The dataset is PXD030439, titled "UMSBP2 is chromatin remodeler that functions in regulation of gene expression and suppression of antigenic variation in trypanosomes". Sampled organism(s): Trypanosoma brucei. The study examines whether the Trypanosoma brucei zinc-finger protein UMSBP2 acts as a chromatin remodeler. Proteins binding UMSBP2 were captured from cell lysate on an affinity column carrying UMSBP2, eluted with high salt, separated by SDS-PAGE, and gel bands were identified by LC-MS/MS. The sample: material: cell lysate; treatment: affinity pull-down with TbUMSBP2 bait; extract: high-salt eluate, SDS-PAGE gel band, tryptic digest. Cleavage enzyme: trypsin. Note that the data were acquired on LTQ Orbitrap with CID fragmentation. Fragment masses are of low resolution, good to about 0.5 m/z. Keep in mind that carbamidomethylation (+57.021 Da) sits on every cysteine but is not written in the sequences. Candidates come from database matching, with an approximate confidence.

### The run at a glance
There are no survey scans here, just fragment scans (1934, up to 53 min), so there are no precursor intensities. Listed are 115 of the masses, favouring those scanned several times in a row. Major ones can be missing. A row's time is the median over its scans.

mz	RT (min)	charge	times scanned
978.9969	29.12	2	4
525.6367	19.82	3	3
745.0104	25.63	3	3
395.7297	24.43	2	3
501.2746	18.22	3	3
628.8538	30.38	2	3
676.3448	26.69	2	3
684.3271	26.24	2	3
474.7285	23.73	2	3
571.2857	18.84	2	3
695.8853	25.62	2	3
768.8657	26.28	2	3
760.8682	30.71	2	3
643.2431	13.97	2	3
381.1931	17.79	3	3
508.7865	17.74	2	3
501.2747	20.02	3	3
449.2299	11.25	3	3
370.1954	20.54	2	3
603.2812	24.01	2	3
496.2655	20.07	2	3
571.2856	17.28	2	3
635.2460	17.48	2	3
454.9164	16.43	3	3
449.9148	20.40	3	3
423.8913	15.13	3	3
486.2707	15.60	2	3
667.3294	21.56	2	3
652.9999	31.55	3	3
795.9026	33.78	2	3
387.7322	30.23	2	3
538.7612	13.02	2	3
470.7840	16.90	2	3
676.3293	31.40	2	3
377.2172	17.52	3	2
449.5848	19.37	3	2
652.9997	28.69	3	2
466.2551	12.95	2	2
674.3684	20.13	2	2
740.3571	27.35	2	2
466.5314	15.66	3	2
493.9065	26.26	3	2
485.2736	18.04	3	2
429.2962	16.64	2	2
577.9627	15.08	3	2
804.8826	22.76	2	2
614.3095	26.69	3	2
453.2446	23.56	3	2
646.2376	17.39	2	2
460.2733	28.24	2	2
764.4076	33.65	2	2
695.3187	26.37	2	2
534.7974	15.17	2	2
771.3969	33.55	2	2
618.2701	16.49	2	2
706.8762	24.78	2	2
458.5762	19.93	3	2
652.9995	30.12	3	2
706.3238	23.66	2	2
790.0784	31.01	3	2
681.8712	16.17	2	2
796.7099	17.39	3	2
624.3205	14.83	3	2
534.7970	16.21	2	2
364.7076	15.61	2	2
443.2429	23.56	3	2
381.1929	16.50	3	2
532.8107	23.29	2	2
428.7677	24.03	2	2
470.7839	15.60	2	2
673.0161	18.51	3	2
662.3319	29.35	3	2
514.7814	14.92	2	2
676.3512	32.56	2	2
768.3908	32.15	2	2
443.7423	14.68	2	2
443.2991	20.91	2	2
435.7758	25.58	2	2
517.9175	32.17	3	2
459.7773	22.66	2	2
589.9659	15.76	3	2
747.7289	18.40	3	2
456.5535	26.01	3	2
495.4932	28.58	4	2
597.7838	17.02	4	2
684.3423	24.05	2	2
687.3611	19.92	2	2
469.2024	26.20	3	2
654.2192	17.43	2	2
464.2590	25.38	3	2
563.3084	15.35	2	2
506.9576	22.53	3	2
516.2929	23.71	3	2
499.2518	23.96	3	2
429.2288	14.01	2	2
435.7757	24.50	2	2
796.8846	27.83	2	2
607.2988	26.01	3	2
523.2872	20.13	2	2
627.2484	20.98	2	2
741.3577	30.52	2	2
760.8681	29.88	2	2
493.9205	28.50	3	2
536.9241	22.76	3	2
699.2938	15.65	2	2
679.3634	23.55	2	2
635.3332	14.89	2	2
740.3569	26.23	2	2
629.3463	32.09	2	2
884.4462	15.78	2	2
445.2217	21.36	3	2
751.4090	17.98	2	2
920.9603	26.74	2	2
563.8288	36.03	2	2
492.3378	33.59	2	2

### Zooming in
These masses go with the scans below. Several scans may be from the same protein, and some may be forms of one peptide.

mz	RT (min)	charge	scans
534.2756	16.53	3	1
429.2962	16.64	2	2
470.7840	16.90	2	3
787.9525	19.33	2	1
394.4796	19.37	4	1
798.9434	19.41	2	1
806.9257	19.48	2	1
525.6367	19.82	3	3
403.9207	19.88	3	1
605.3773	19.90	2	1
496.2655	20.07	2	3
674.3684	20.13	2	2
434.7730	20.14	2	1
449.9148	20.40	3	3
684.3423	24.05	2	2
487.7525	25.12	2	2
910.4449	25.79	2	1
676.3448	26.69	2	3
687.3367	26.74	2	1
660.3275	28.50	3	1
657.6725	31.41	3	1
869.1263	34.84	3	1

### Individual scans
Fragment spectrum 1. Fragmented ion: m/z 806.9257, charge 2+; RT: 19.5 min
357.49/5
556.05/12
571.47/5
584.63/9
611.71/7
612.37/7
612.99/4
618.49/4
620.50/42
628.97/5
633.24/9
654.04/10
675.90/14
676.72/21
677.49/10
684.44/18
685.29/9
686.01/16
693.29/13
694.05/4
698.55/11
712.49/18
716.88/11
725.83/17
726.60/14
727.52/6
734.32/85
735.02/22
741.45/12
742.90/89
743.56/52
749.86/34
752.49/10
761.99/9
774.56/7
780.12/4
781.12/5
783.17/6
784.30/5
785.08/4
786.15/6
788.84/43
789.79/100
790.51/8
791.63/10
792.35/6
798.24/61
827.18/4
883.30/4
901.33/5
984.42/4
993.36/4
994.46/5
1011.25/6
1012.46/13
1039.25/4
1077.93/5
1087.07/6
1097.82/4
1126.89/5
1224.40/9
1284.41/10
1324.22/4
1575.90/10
Plausible peptides:
  VKEVKQEFVVQNK + a calcium ion in place of two protons (+37.947 Da) (site open) (prob. 0.90)
Source protein: Heat shock protein 83 (HSP83, P12861)
Peaks accounted for: 584.63: b5; 628.97: y10^2; 684.44: a6 or y11-18^2; 693.29: y11^2; 712.49: b6; 734.32: y6; 798.24: p-18^2; 883.30: y7-18; 901.33: y7; 1012.46: y8-17; 1224.40: b10

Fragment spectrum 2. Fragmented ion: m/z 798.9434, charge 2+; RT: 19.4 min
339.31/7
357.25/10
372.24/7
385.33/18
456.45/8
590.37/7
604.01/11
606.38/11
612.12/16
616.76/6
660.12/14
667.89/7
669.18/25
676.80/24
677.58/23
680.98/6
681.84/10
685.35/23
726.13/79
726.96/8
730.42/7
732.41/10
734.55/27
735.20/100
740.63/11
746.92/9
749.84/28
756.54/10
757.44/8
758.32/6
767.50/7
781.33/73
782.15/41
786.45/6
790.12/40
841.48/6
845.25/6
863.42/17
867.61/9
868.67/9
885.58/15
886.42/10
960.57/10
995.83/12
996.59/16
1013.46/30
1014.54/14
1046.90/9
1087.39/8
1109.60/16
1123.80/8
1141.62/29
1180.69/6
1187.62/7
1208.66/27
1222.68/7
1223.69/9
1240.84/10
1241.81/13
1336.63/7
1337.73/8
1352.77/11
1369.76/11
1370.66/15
Against scan 1, the neutral mass is about 15.96 Da lighter. Shared peaks include that scan's y6. Shifted by that mass, divided by the ion's charge: that scan's b10 to 1208.66, y7 to 885.58, y11^2 to 685.35.
Plausible peptides:
  VKEVKQEFVVQNK plus a sodium ion in place of a proton (+21.982 Da), site not determined (prob. 0.90)
Source protein: Heat shock protein 83 (HSP83, P12861)
Peaks accounted for: 339.31: b3-18; 357.25: b3; 372.24: y3-17; 685.35: y11^2; 726.13: b12^2; 734.55: y6; 790.12: p-18^2; 863.42: b7; 885.58: y7; 886.42: y7 isotope; 1013.46: y8; 1014.54: y8 isotope; 1109.60: b9; 1141.62: y9; 1180.69: a10; 1208.66: b10; 1222.68: y10-18; 1223.69: y10-17; 1336.63: b11; 1369.76: y11

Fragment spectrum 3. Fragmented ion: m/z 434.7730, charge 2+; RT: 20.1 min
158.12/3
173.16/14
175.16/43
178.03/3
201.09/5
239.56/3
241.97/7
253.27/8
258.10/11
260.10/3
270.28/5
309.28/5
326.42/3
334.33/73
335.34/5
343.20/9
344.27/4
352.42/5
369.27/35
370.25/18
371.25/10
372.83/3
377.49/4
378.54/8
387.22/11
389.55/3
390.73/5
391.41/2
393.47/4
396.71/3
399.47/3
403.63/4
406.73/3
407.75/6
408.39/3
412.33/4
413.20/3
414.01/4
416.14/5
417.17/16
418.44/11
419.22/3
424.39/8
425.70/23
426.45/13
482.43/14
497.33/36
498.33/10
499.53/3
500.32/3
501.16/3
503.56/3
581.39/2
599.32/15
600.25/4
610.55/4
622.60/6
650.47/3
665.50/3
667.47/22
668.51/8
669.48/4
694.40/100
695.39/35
Plausible peptides:
  IRVIPDR (prob. 0.98)
Source protein: Heat shock protein 83 (HSP83, P12861)
Peaks accounted for: 158.12: y1-17; 175.16: y1; 253.27: b2-17; 270.28: b2; 369.27: b3; 387.22: y3; 425.70: p-18^2; 482.43: b4; 500.32: y4; 581.39: y5-18; 599.32: y5; 600.25: y5 isotope; 694.40: b6; 695.39: b6 isotope

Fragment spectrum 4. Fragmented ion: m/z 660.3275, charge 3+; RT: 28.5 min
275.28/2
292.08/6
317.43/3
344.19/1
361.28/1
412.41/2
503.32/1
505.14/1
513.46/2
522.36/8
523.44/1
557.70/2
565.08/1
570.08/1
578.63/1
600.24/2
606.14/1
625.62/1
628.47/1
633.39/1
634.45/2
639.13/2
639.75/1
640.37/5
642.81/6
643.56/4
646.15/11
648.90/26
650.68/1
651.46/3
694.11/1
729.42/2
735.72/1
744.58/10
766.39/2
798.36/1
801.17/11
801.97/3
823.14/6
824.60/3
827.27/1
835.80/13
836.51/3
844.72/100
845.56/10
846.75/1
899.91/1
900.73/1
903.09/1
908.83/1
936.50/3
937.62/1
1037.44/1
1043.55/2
Plausible peptides: unassigned

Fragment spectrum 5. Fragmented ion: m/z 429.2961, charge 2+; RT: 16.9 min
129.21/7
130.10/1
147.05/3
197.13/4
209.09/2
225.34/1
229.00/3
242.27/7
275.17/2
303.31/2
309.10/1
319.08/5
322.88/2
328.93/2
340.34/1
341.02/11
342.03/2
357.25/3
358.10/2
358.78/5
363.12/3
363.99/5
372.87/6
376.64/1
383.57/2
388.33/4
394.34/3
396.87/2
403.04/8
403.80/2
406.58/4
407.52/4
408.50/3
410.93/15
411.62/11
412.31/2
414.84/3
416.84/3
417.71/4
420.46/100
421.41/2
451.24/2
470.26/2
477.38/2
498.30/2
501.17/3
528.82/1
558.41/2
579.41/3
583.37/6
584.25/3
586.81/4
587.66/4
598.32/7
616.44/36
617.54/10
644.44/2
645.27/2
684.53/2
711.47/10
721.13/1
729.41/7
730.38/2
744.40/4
Plausible peptides:
  LKDLIKK (prob. 0.99)
Source protein: Heat shock protein 83 (HSP83, P12861)
Peaks accounted for: 147.05: y1; 242.27: b2; 275.17: y2; 357.25: b3; 388.33: y3; 420.46: p-18^2; 470.26: b4; 583.37: b5; 598.32: y5-18; 616.44: y5; 617.54: y5 isotope; 711.47: b6

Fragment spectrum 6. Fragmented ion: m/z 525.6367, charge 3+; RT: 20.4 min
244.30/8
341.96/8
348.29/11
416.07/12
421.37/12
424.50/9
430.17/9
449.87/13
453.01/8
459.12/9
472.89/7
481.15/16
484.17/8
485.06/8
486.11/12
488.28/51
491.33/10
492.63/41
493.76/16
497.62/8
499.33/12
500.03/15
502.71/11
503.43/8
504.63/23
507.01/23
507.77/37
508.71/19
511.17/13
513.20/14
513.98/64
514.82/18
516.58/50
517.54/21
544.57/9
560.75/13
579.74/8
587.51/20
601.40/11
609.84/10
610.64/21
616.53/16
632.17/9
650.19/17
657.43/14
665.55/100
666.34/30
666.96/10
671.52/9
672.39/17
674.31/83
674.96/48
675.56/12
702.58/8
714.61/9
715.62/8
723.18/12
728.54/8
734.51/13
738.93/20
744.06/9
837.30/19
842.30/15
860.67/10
Relative to scan 1, the neutral mass is about 37.95 Da lighter. The peaks in common include scan 1's y6. Shifted by that mass, divided by the ion's charge: that scan's y10^2 to 609.84, y11^2 to 674.31.
Plausible peptides:
  VKEVKQEFVVQNK (prob. 0.99)
Source protein: Heat shock protein 83 (HSP83, P12861)
Peaks accounted for: 421.37: b7^2; 488.28: y4; 492.63: y12^3; 544.57: b9^2; 587.51: y5; 609.84: y10^2; 665.55: y11-18^2; 674.31: y11^2; 734.51: y6

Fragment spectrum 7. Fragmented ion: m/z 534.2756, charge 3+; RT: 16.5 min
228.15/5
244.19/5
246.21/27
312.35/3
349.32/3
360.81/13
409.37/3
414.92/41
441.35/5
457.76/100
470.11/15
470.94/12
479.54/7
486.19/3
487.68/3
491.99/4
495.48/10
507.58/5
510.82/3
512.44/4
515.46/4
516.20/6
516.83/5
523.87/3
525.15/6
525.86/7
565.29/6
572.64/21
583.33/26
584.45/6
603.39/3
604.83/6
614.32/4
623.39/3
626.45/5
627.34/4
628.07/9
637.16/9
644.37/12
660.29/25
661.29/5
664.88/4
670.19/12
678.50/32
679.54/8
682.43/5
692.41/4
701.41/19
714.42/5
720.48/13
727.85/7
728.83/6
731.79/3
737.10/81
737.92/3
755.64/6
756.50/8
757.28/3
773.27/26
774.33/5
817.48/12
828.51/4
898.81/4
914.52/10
Plausible peptides:
  KAEEGEEPKVEEVK (prob. 0.99)
Source protein: Heat shock protein 83 (HSP83, P12861)
Peaks accounted for: 246.21: y2; 414.92: y7^2; 572.64: y10^2; 603.39: y5; 637.16: y11^2; 644.37: b6; 678.50: b12^2; 701.41: y12^2; 737.10: y13^2; 773.27: b7; 774.33: b7 isotope; 828.51: y7

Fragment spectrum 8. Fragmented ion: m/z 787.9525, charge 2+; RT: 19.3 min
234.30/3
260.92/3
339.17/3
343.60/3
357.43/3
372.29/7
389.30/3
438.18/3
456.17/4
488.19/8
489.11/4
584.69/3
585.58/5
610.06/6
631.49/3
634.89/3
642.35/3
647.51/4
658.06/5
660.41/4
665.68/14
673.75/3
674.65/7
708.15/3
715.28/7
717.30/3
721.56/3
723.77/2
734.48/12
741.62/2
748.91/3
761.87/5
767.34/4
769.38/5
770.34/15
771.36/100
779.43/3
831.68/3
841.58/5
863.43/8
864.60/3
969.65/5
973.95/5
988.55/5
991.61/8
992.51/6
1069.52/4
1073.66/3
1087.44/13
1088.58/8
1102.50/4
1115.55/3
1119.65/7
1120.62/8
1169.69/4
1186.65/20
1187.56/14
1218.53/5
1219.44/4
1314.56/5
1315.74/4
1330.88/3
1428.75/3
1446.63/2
Relative to scan 2, this peptide measures about 21.98 Da lighter. The peaks in common include scan 2's y6. Shifted by that mass: scan 2's b7 to 841.58, b9 to 1087.44, b10 to 1186.65, y7 to 863.43, y8 to 991.61.
Plausible peptides:
  VKEVKQEFVVQNK (prob. 0.99)
Source protein: Heat shock protein 83 (HSP83, P12861)
Peaks accounted for: 339.17: b3-18; 389.30: y3; 438.18: b4-18; 456.17: b4; 488.19: y4; 665.68: y11-18^2; 717.30: y6-17; 734.48: y6; 841.58: b7; 863.43: y7; 864.60: y7 isotope; 988.55: b8; 991.61: y8; 992.51: y8 isotope; 1069.52: b9-18; 1087.44: b9; 1088.58: b9 isotope; 1102.50: y9-17; 1119.65: y9; 1169.69: b10-17; 1186.65: b10; 1187.56: b10 isotope; 1218.53: y10; 1219.44: y10 isotope; 1428.75: b12

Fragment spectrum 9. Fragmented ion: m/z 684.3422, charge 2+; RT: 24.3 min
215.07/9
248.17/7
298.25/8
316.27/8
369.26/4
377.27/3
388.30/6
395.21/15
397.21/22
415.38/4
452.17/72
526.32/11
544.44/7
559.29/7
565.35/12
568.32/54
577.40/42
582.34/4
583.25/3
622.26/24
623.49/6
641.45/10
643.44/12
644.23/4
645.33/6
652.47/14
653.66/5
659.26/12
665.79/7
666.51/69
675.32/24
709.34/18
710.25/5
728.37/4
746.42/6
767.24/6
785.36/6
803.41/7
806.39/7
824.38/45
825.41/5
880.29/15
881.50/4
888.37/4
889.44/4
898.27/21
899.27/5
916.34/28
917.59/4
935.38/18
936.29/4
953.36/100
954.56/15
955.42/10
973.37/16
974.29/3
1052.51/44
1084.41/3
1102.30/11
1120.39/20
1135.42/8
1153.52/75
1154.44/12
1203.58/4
Plausible peptides:
  TLTVEDSGIGM[Oxidation]TK (prob. 0.99)
Source protein: Heat shock protein 83 (HSP83, P12861)
Peaks accounted for: 215.07: b2; 248.17: y2; 298.25: b3-18; 316.27: b3; 395.21: y3; 397.21: b4-18; 452.17: y4; 526.32: b5-18; 565.35: y5; 568.32: y11-18^2; 577.40: y11^2; 622.26: y6; 659.26: b6; 675.32: p-18^2; 709.34: y7; 710.25: y7 isotope; 728.37: b7-18; 746.42: b7; 785.36: b8-18; 803.41: b8; 806.39: y8-18; 824.38: y8; 825.41: y8 isotope; 888.37: a9; 916.34: b9; 935.38: y9-18; 953.36: y9; 973.37: b10; 974.29: b10 isotope; 1052.51: y10; 1120.39: b11; 1135.42: y11-18; 1153.52: y11; 1154.44: y11 isotope; 1203.58: b12-18

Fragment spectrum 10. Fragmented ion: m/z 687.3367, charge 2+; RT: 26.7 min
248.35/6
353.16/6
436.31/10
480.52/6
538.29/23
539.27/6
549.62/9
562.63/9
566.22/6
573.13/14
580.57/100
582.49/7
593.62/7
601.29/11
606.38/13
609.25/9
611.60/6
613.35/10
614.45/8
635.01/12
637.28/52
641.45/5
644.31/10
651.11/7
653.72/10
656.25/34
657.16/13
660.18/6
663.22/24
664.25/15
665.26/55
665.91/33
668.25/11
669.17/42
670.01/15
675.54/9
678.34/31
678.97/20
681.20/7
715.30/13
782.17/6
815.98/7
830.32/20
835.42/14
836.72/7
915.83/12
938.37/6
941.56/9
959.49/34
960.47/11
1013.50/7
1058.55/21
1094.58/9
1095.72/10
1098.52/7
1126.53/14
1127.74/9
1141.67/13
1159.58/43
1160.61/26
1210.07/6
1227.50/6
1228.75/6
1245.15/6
Against scan 9, the neutral mass is about 5.99 Da heavier. The peaks in common include scan 9's y2. Moved by the same mass, divided by the ion's charge: scan 9's b11 to 1126.53, y9 to 959.49, y10 to 1058.55, y11 to 1159.58, y11^2 to 580.57.
Plausible peptides:
  TLTVEDSGIGMTK + a sodium ion in place of a proton (+21.982 Da) (site open) (prob. 0.90)
Source protein: Heat shock protein 83 (HSP83, P12861)
Peaks accounted for: 248.35: y2; 436.31: y4; 480.52: y9^2; 538.29: a5; 566.22: b5; 580.57: y11^2; 606.38: y6; 637.28: y12^2; 678.34: p-18^2; 681.20: b6; 938.37: b9; 959.49: y9; 960.47: y9 isotope; 1058.55: y10; 1098.52: a11; 1126.53: b11; 1159.58: y11; 1160.61: y11 isotope; 1227.50: b12

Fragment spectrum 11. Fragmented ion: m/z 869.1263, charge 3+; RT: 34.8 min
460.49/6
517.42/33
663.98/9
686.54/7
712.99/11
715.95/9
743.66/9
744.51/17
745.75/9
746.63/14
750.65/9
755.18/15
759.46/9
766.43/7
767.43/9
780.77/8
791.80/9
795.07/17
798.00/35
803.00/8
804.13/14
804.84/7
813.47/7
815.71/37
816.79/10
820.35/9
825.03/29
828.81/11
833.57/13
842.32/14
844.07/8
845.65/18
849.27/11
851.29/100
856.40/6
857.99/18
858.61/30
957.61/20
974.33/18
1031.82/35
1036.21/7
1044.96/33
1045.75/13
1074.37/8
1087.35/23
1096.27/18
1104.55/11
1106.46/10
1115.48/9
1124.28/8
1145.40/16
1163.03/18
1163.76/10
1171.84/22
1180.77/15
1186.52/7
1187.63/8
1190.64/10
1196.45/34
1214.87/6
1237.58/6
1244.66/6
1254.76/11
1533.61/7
Plausible peptides:
  TLTVEDSGIGM[Oxidation]TKADLVNNLGTIAR (prob. 0.99)
Source protein: Heat shock protein 83 (HSP83, P12861)
Peaks accounted for: 460.49: y4; 517.42: y5; 743.66: y14^2; 744.51: y7; 759.46: b15-18^2; 798.00: y23^3; 825.03: b16^2; 845.65: y16^2; 858.61: y8; 957.61: y9; 974.33: y19^2; 1031.82: y20^2; 1036.21: b20-18^2; 1044.96: b20^2; 1096.27: y21^2; 1124.28: b22^2; 1171.84: b23-18^2; 1180.77: b23^2; 1196.45: y23^2

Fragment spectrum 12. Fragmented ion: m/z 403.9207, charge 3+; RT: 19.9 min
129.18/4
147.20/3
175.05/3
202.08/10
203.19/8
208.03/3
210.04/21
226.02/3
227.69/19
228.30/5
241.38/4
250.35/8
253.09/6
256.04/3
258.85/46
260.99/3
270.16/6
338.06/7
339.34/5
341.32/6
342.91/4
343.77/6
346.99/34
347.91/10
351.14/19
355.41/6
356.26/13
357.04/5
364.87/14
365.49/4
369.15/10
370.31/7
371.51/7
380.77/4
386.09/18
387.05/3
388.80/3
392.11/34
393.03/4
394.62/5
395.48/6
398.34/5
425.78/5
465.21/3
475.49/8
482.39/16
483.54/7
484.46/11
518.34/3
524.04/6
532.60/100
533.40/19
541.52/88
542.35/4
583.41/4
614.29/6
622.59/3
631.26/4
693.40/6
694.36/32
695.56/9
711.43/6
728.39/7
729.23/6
Compared with scan 3, this peptide measures about 341.21 Da heavier. Shared peaks include scan 3's b2, b3, b4 and b6. Shifted by that mass: scan 3's y3 to 728.39 (y6 here).
Plausible peptides:
  IRVIPDRVNK (prob. 0.99)
Source protein: Heat shock protein 83 (HSP83, P12861)
Peaks accounted for: 147.20: y1; 258.85: y4^2; 260.99: y2; 270.16: b2; 341.32: a3; 351.14: b3-18; 364.87: y6^2; 369.15: b3; 482.39: b4; 483.54: b4 isotope; 532.60: b9^2; 631.26: y5; 694.36: b6; 695.56: b6 isotope; 728.39: y6

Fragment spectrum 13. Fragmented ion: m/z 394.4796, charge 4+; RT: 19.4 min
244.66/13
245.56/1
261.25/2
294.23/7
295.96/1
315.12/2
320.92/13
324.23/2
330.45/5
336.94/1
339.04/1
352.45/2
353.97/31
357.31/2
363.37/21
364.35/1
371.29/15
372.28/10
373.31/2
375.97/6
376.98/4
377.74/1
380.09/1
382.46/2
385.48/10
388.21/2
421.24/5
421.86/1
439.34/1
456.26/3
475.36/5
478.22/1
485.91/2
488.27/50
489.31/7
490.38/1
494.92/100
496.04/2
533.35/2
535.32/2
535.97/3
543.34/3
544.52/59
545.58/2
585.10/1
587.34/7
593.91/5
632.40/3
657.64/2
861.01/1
The same neutral mass as scan 6, in a different charge state. The peaks in common include that scan's b7^2, b9^2, y4 and y5.
Plausible peptides:
  VKEVKQEFVVQNK (prob. 0.99)
Source protein: Heat shock protein 83 (HSP83, P12861)
Peaks accounted for: 244.66: y4^2; 294.23: y5^2; 363.37: b9^3; 371.29: y3-18; 421.24: b7^2; 456.26: b4; 488.27: y4; 489.31: y4 isotope; 494.92: b8^2; 535.32: b9-18^2; 544.52: b9^2; 587.34: y5; 593.91: b10^2

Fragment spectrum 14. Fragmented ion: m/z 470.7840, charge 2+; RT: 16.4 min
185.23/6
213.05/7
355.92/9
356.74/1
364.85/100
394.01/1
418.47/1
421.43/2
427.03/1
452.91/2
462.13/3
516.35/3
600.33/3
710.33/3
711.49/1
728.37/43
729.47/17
Against scan 12, this peptide measures about 269.19 Da lighter. The peaks in common include scan 12's y6 and y6^2. Moved by the same mass: that scan's b4 to 213.05 (b2 here).
Plausible peptides:
  VIPDRVNK (prob. 0.90)
Source protein: Heat shock protein 83 (HSP83, P12861)
Peaks accounted for: 185.23: a2; 213.05: b2; 355.92: y6-18^2; 364.85: y6^2; 516.35: y4; 710.33: y6-18; 728.37: y6; 729.47: y6 isotope

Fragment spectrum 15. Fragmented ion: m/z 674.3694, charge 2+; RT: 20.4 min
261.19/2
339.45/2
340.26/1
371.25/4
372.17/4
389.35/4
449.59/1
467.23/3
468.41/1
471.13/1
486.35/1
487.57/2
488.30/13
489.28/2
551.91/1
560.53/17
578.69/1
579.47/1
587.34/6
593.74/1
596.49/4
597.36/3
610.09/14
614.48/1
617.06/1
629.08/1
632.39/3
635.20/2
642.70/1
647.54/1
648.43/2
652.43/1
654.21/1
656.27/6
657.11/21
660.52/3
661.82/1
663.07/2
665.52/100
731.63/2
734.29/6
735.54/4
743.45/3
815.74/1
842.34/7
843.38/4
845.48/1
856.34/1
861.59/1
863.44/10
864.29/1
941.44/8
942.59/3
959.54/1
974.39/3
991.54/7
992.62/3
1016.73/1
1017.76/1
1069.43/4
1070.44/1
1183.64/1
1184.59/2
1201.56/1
Against scan 6, the neutral mass is about 227.16 Da lighter. Recurring here: scan 6's y4, y5, y6 and y10^2. Shifted by that mass, divided by the ion's charge: scan 6's y11^2 to 560.53 (y9^2 here).
Plausible peptides:
  EVKQEFVVQNK (prob. 0.99)
Source protein: Heat shock protein 83 (HSP83, P12861)
Peaks accounted for: 371.25: y3-18; 372.17: y3-17; 389.35: y3; 467.23: b4-18; 468.41: b4-18 isotope; 488.30: y4; 489.28: y4 isotope; 560.53: y9^2; 587.34: y5; 610.09: y10^2; 665.52: p-18^2; 734.29: y6; 743.45: b6-18; 863.44: y7; 864.29: y7 isotope; 941.44: b8-18; 991.54: y8; 992.62: y8 isotope

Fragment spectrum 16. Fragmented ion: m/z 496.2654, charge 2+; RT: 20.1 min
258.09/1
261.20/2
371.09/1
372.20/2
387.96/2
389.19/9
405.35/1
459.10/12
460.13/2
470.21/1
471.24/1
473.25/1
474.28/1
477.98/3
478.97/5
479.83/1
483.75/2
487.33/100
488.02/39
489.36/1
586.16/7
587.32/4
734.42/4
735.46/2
Plausible peptides:
  QEFVVQNK (prob. 0.99)
Source protein: Heat shock protein 83 (HSP83, P12861)
Peaks accounted for: 261.20: y2; 389.19: y3; 487.33: p-18^2; 586.16: b5-17; 734.42: y6; 735.46: y6 isotope

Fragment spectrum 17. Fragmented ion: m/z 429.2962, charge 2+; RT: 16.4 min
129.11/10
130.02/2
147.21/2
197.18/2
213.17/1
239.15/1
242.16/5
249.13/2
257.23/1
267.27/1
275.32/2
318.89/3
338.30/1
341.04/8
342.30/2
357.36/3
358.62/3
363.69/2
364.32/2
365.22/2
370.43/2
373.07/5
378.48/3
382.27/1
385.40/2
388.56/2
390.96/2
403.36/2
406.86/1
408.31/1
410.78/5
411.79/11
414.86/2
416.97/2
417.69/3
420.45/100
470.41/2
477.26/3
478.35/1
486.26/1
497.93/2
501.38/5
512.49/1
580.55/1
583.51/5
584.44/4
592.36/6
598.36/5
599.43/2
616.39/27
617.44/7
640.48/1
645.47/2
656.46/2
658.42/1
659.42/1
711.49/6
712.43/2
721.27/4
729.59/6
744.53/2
The same precursor as scan 5. Shared peaks include that scan's b2, b3, b4, b5, b6 and y5.
Plausible peptides:
  LKDLIKK (prob. 0.99)
Source protein: Heat shock protein 83 (HSP83, P12861)
Peaks accounted for: 129.11: y1-18; 242.16: b2; 357.36: b3; 420.45: p-18^2; 470.41: b4; 501.38: y4; 583.51: b5; 598.36: y5-18; 616.39: y5; 617.44: y5 isotope; 711.49: b6; 712.43: b6 isotope; 744.53: y6

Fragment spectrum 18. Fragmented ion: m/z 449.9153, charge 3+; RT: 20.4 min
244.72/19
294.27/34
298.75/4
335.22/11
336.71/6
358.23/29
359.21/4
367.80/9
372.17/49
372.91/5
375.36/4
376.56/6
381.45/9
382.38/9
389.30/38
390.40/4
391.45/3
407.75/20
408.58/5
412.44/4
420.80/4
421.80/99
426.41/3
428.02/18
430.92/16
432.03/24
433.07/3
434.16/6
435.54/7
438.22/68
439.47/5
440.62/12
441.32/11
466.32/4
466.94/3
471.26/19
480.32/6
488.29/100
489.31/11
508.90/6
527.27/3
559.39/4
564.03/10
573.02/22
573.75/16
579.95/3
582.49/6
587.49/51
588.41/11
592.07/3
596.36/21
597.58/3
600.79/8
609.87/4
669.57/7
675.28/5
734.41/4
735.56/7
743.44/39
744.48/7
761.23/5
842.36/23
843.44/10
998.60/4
The same neutral mass as scan 15, at another charge and at about the same time. Recurring here: scan 15's y3, y4, y5, y6 and y10^2.
Plausible peptides:
  EVKQEFVVQNK (prob. 0.99)
Source protein: Heat shock protein 83 (HSP83, P12861)
Peaks accounted for: 244.72: y4^2; 294.27: y5^2; 367.80: y6^2; 372.17: b6-18^2 or y3-17; 381.45: b6^2; 389.30: y3; 390.40: y3 isotope; 421.80: b7-18^2; 430.92: b7^2; 471.26: y4-17 or b8-18^2; 480.32: b8^2; 488.29: y4; 489.31: y4 isotope; 587.49: y5; 588.41: y5 isotope; 596.36: b5-18; 609.87: y10^2; 734.41: y6; 743.44: b6-18; 744.48: b6-18 isotope

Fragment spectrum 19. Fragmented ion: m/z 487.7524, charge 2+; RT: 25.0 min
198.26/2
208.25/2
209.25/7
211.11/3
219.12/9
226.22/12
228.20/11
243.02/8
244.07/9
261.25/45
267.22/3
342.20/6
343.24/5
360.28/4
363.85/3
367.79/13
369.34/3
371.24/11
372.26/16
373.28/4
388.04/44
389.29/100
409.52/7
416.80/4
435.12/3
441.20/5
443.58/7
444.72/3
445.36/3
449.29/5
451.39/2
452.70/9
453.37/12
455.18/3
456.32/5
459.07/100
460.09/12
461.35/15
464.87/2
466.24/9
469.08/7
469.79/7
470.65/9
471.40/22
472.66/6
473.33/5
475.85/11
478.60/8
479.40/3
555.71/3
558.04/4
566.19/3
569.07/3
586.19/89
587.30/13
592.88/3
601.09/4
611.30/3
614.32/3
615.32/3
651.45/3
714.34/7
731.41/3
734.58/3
Against scan 8, the neutral mass is about 600.40 Da lighter. Shared peaks include scan 8's y3. Shifted by that mass: scan 8's b8 to 388.04 (b3 here), b10 to 586.19 (b5 here).
Plausible peptides:
  [Gln->pyro-Glu]-QEFVVQNK (prob. 0.95)
Source protein: Heat shock protein 83 (HSP83, P12861)
Peaks accounted for: 244.07: y2-17; 261.25: y2; 367.79: y6^2; 371.24: b3-17 or y3-18; 372.26: y3-17; 373.28: y3-17 isotope; 388.04: b3; 389.29: y3; 586.19: b5; 714.34: b6

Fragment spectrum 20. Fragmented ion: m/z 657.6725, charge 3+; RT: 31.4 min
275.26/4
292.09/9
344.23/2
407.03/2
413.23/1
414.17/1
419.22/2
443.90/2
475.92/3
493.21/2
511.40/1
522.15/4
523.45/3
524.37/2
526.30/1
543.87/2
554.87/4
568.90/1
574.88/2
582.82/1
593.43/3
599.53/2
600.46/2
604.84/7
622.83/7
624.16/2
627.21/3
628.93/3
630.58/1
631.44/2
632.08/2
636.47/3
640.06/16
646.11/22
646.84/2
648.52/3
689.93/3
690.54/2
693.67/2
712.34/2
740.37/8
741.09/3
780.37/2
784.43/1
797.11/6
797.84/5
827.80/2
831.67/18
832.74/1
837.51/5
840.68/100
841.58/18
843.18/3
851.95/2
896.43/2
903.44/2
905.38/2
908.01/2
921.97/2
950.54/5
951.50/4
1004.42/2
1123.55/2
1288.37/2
Plausible peptides:
  YQSLTNQSVLGDE[Methyl]PHLR (prob. 0.70)
  YQSLTNQSVLGD[Methyl]EPHLR (prob. 0.20)
Source protein: Heat shock protein 83 (HSP83, P12861)
Peaks accounted for, assuming the first: 275.26: b2-17; 292.09: b2; 475.92: y8^2; 522.15: y4; 593.43: b5; 689.93: y12^2; 740.37: y13^2; 797.11: y14^2; 831.67: y15-18^2; 837.51: y7; 840.68: y15^2; 950.54: y8

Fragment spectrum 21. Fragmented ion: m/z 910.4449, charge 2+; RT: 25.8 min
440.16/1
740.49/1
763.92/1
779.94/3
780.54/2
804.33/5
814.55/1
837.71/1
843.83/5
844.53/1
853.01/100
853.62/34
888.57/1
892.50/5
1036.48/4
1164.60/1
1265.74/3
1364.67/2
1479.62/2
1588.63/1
Plausible peptides:
  DPKDVTKEEYASFYK (prob. 0.99)
Source protein: Heat shock protein 83 (HSP83, P12861)
Peaks accounted for: 804.33: y13^2; 843.83: y14-18^2; 853.01: y14^2; 1036.48: y8; 1164.60: y9; 1265.74: y10; 1364.67: y11

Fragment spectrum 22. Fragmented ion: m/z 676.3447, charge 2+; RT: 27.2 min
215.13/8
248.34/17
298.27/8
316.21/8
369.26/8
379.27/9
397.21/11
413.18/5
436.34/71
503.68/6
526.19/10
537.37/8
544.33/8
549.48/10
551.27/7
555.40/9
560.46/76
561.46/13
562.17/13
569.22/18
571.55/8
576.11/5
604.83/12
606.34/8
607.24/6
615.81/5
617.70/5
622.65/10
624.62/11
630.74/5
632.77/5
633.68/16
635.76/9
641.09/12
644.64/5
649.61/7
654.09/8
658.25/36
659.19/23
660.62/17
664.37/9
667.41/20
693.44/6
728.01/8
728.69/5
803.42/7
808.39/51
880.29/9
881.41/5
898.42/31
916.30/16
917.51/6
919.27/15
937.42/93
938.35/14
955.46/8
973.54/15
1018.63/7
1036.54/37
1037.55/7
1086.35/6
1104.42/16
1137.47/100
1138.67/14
Relative to scan 9, the neutral mass is about 16.00 Da lighter. Shared peaks include that scan's b2, b3, b8, b9, b10 and y2. Shifted by that mass: that scan's b11 to 1104.42, y3 to 379.27, y4 to 436.34, y5 to 549.48, y6 to 606.34.
Plausible peptides:
  TLTVEDSGIGMTK (prob. 0.99)
Source protein: Heat shock protein 83 (HSP83, P12861)
Peaks accounted for: 215.13: b2; 248.34: y2; 298.27: b3-18; 316.21: b3; 379.27: y3; 397.21: b4-18; 436.34: y4; 526.19: b5-18; 544.33: b5; 549.48: y5; 560.46: y11-18^2; 569.22: y11^2; 606.34: y6; 667.41: p-18^2; 693.44: y7; 803.42: b8; 808.39: y8; 898.42: b9-18; 916.30: b9; 937.42: y9; 938.35: y9 isotope; 955.46: b10-18; 973.54: b10; 1018.63: y10-18; 1036.54: y10; 1037.55: y10 isotope; 1104.42: b11; 1137.47: y11

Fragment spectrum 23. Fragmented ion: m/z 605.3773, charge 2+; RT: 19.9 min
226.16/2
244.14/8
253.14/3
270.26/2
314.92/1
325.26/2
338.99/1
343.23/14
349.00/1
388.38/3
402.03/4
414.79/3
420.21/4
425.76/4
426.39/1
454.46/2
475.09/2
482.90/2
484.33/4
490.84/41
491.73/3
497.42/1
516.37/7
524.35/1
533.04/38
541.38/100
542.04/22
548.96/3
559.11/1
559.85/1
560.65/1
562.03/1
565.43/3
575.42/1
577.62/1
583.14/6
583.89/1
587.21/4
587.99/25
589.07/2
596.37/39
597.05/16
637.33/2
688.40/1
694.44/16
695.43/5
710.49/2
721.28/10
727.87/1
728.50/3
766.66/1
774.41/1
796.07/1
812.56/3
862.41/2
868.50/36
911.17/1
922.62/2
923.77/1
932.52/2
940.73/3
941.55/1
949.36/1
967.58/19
The same neutral mass as scan 12, at another charge and at about the same time. Recurring here: that scan's b2, b6 and y6.
Plausible peptides:
  IRVIPDRVNK (prob. 0.99)
Source protein: Heat shock protein 83 (HSP83, P12861)
Peaks accounted for: 244.14: y2-17; 253.14: b2-17; 270.26: b2; 343.23: y3-17; 516.37: y4; 548.96: y9^2; 596.37: p-18^2; 694.44: b6; 695.43: b6 isotope; 710.49: y6-18; 728.50: y6; 922.62: y8-18; 923.77: y8-18 isotope; 940.73: y8; 941.55: y8 isotope

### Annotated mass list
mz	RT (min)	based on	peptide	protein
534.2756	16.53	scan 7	KAEEGEEPKVEEVK	HSP83
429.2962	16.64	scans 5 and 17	LKDLIKK	HSP83
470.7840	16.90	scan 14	VIPDRVNK	HSP83
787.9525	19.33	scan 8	VKEVKQEFVVQNK	HSP83
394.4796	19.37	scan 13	VKEVKQEFVVQNK	HSP83
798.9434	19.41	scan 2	VKEVKQEFVVQNK and a sodium ion in place of a proton (+21.982 Da), position not fixed by the fragments	HSP83
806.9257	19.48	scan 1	VKEVKQEFVVQNK plus a calcium ion in place of two protons (+37.947 Da), site not determined	HSP83
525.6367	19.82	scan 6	VKEVKQEFVVQNK	HSP83
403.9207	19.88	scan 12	IRVIPDRVNK	HSP83
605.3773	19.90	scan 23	IRVIPDRVNK	HSP83
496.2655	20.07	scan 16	QEFVVQNK	HSP83
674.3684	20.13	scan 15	EVKQEFVVQNK	HSP83
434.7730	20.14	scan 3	IRVIPDR	HSP83
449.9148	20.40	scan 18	EVKQEFVVQNK	HSP83
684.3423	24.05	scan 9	TLTVEDSGIGM[Oxidation]TK	HSP83
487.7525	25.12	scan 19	[Gln->pyro-Glu]-QEFVVQNK	HSP83
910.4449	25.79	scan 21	DPKDVTKEEYASFYK	HSP83
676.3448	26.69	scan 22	TLTVEDSGIGMTK	HSP83
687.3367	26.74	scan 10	TLTVEDSGIGMTK and a sodium ion in place of a proton (+21.982 Da), position not fixed by the fragments	HSP83
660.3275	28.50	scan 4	unlabelled	-
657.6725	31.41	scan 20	YQSLTNQSVLGDE[Methyl]PHLR (site uncertain)	HSP83
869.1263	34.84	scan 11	TLTVEDSGIGM[Oxidation]TKADLVNNLGTIAR	HSP83

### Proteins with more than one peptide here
- Scans 1, 2, 3, 5, 6, 7, 8, 9, 10, 11, 12, 13, 14, 15, 16, 17, 18, 19, 20, 21, 22 and 23: 12 peptides of Heat shock protein 83 (HSP83, P12861). These scans cover residues 46-97, 188-194, 227-240, 255-267 and 275-289 of its 703 residues.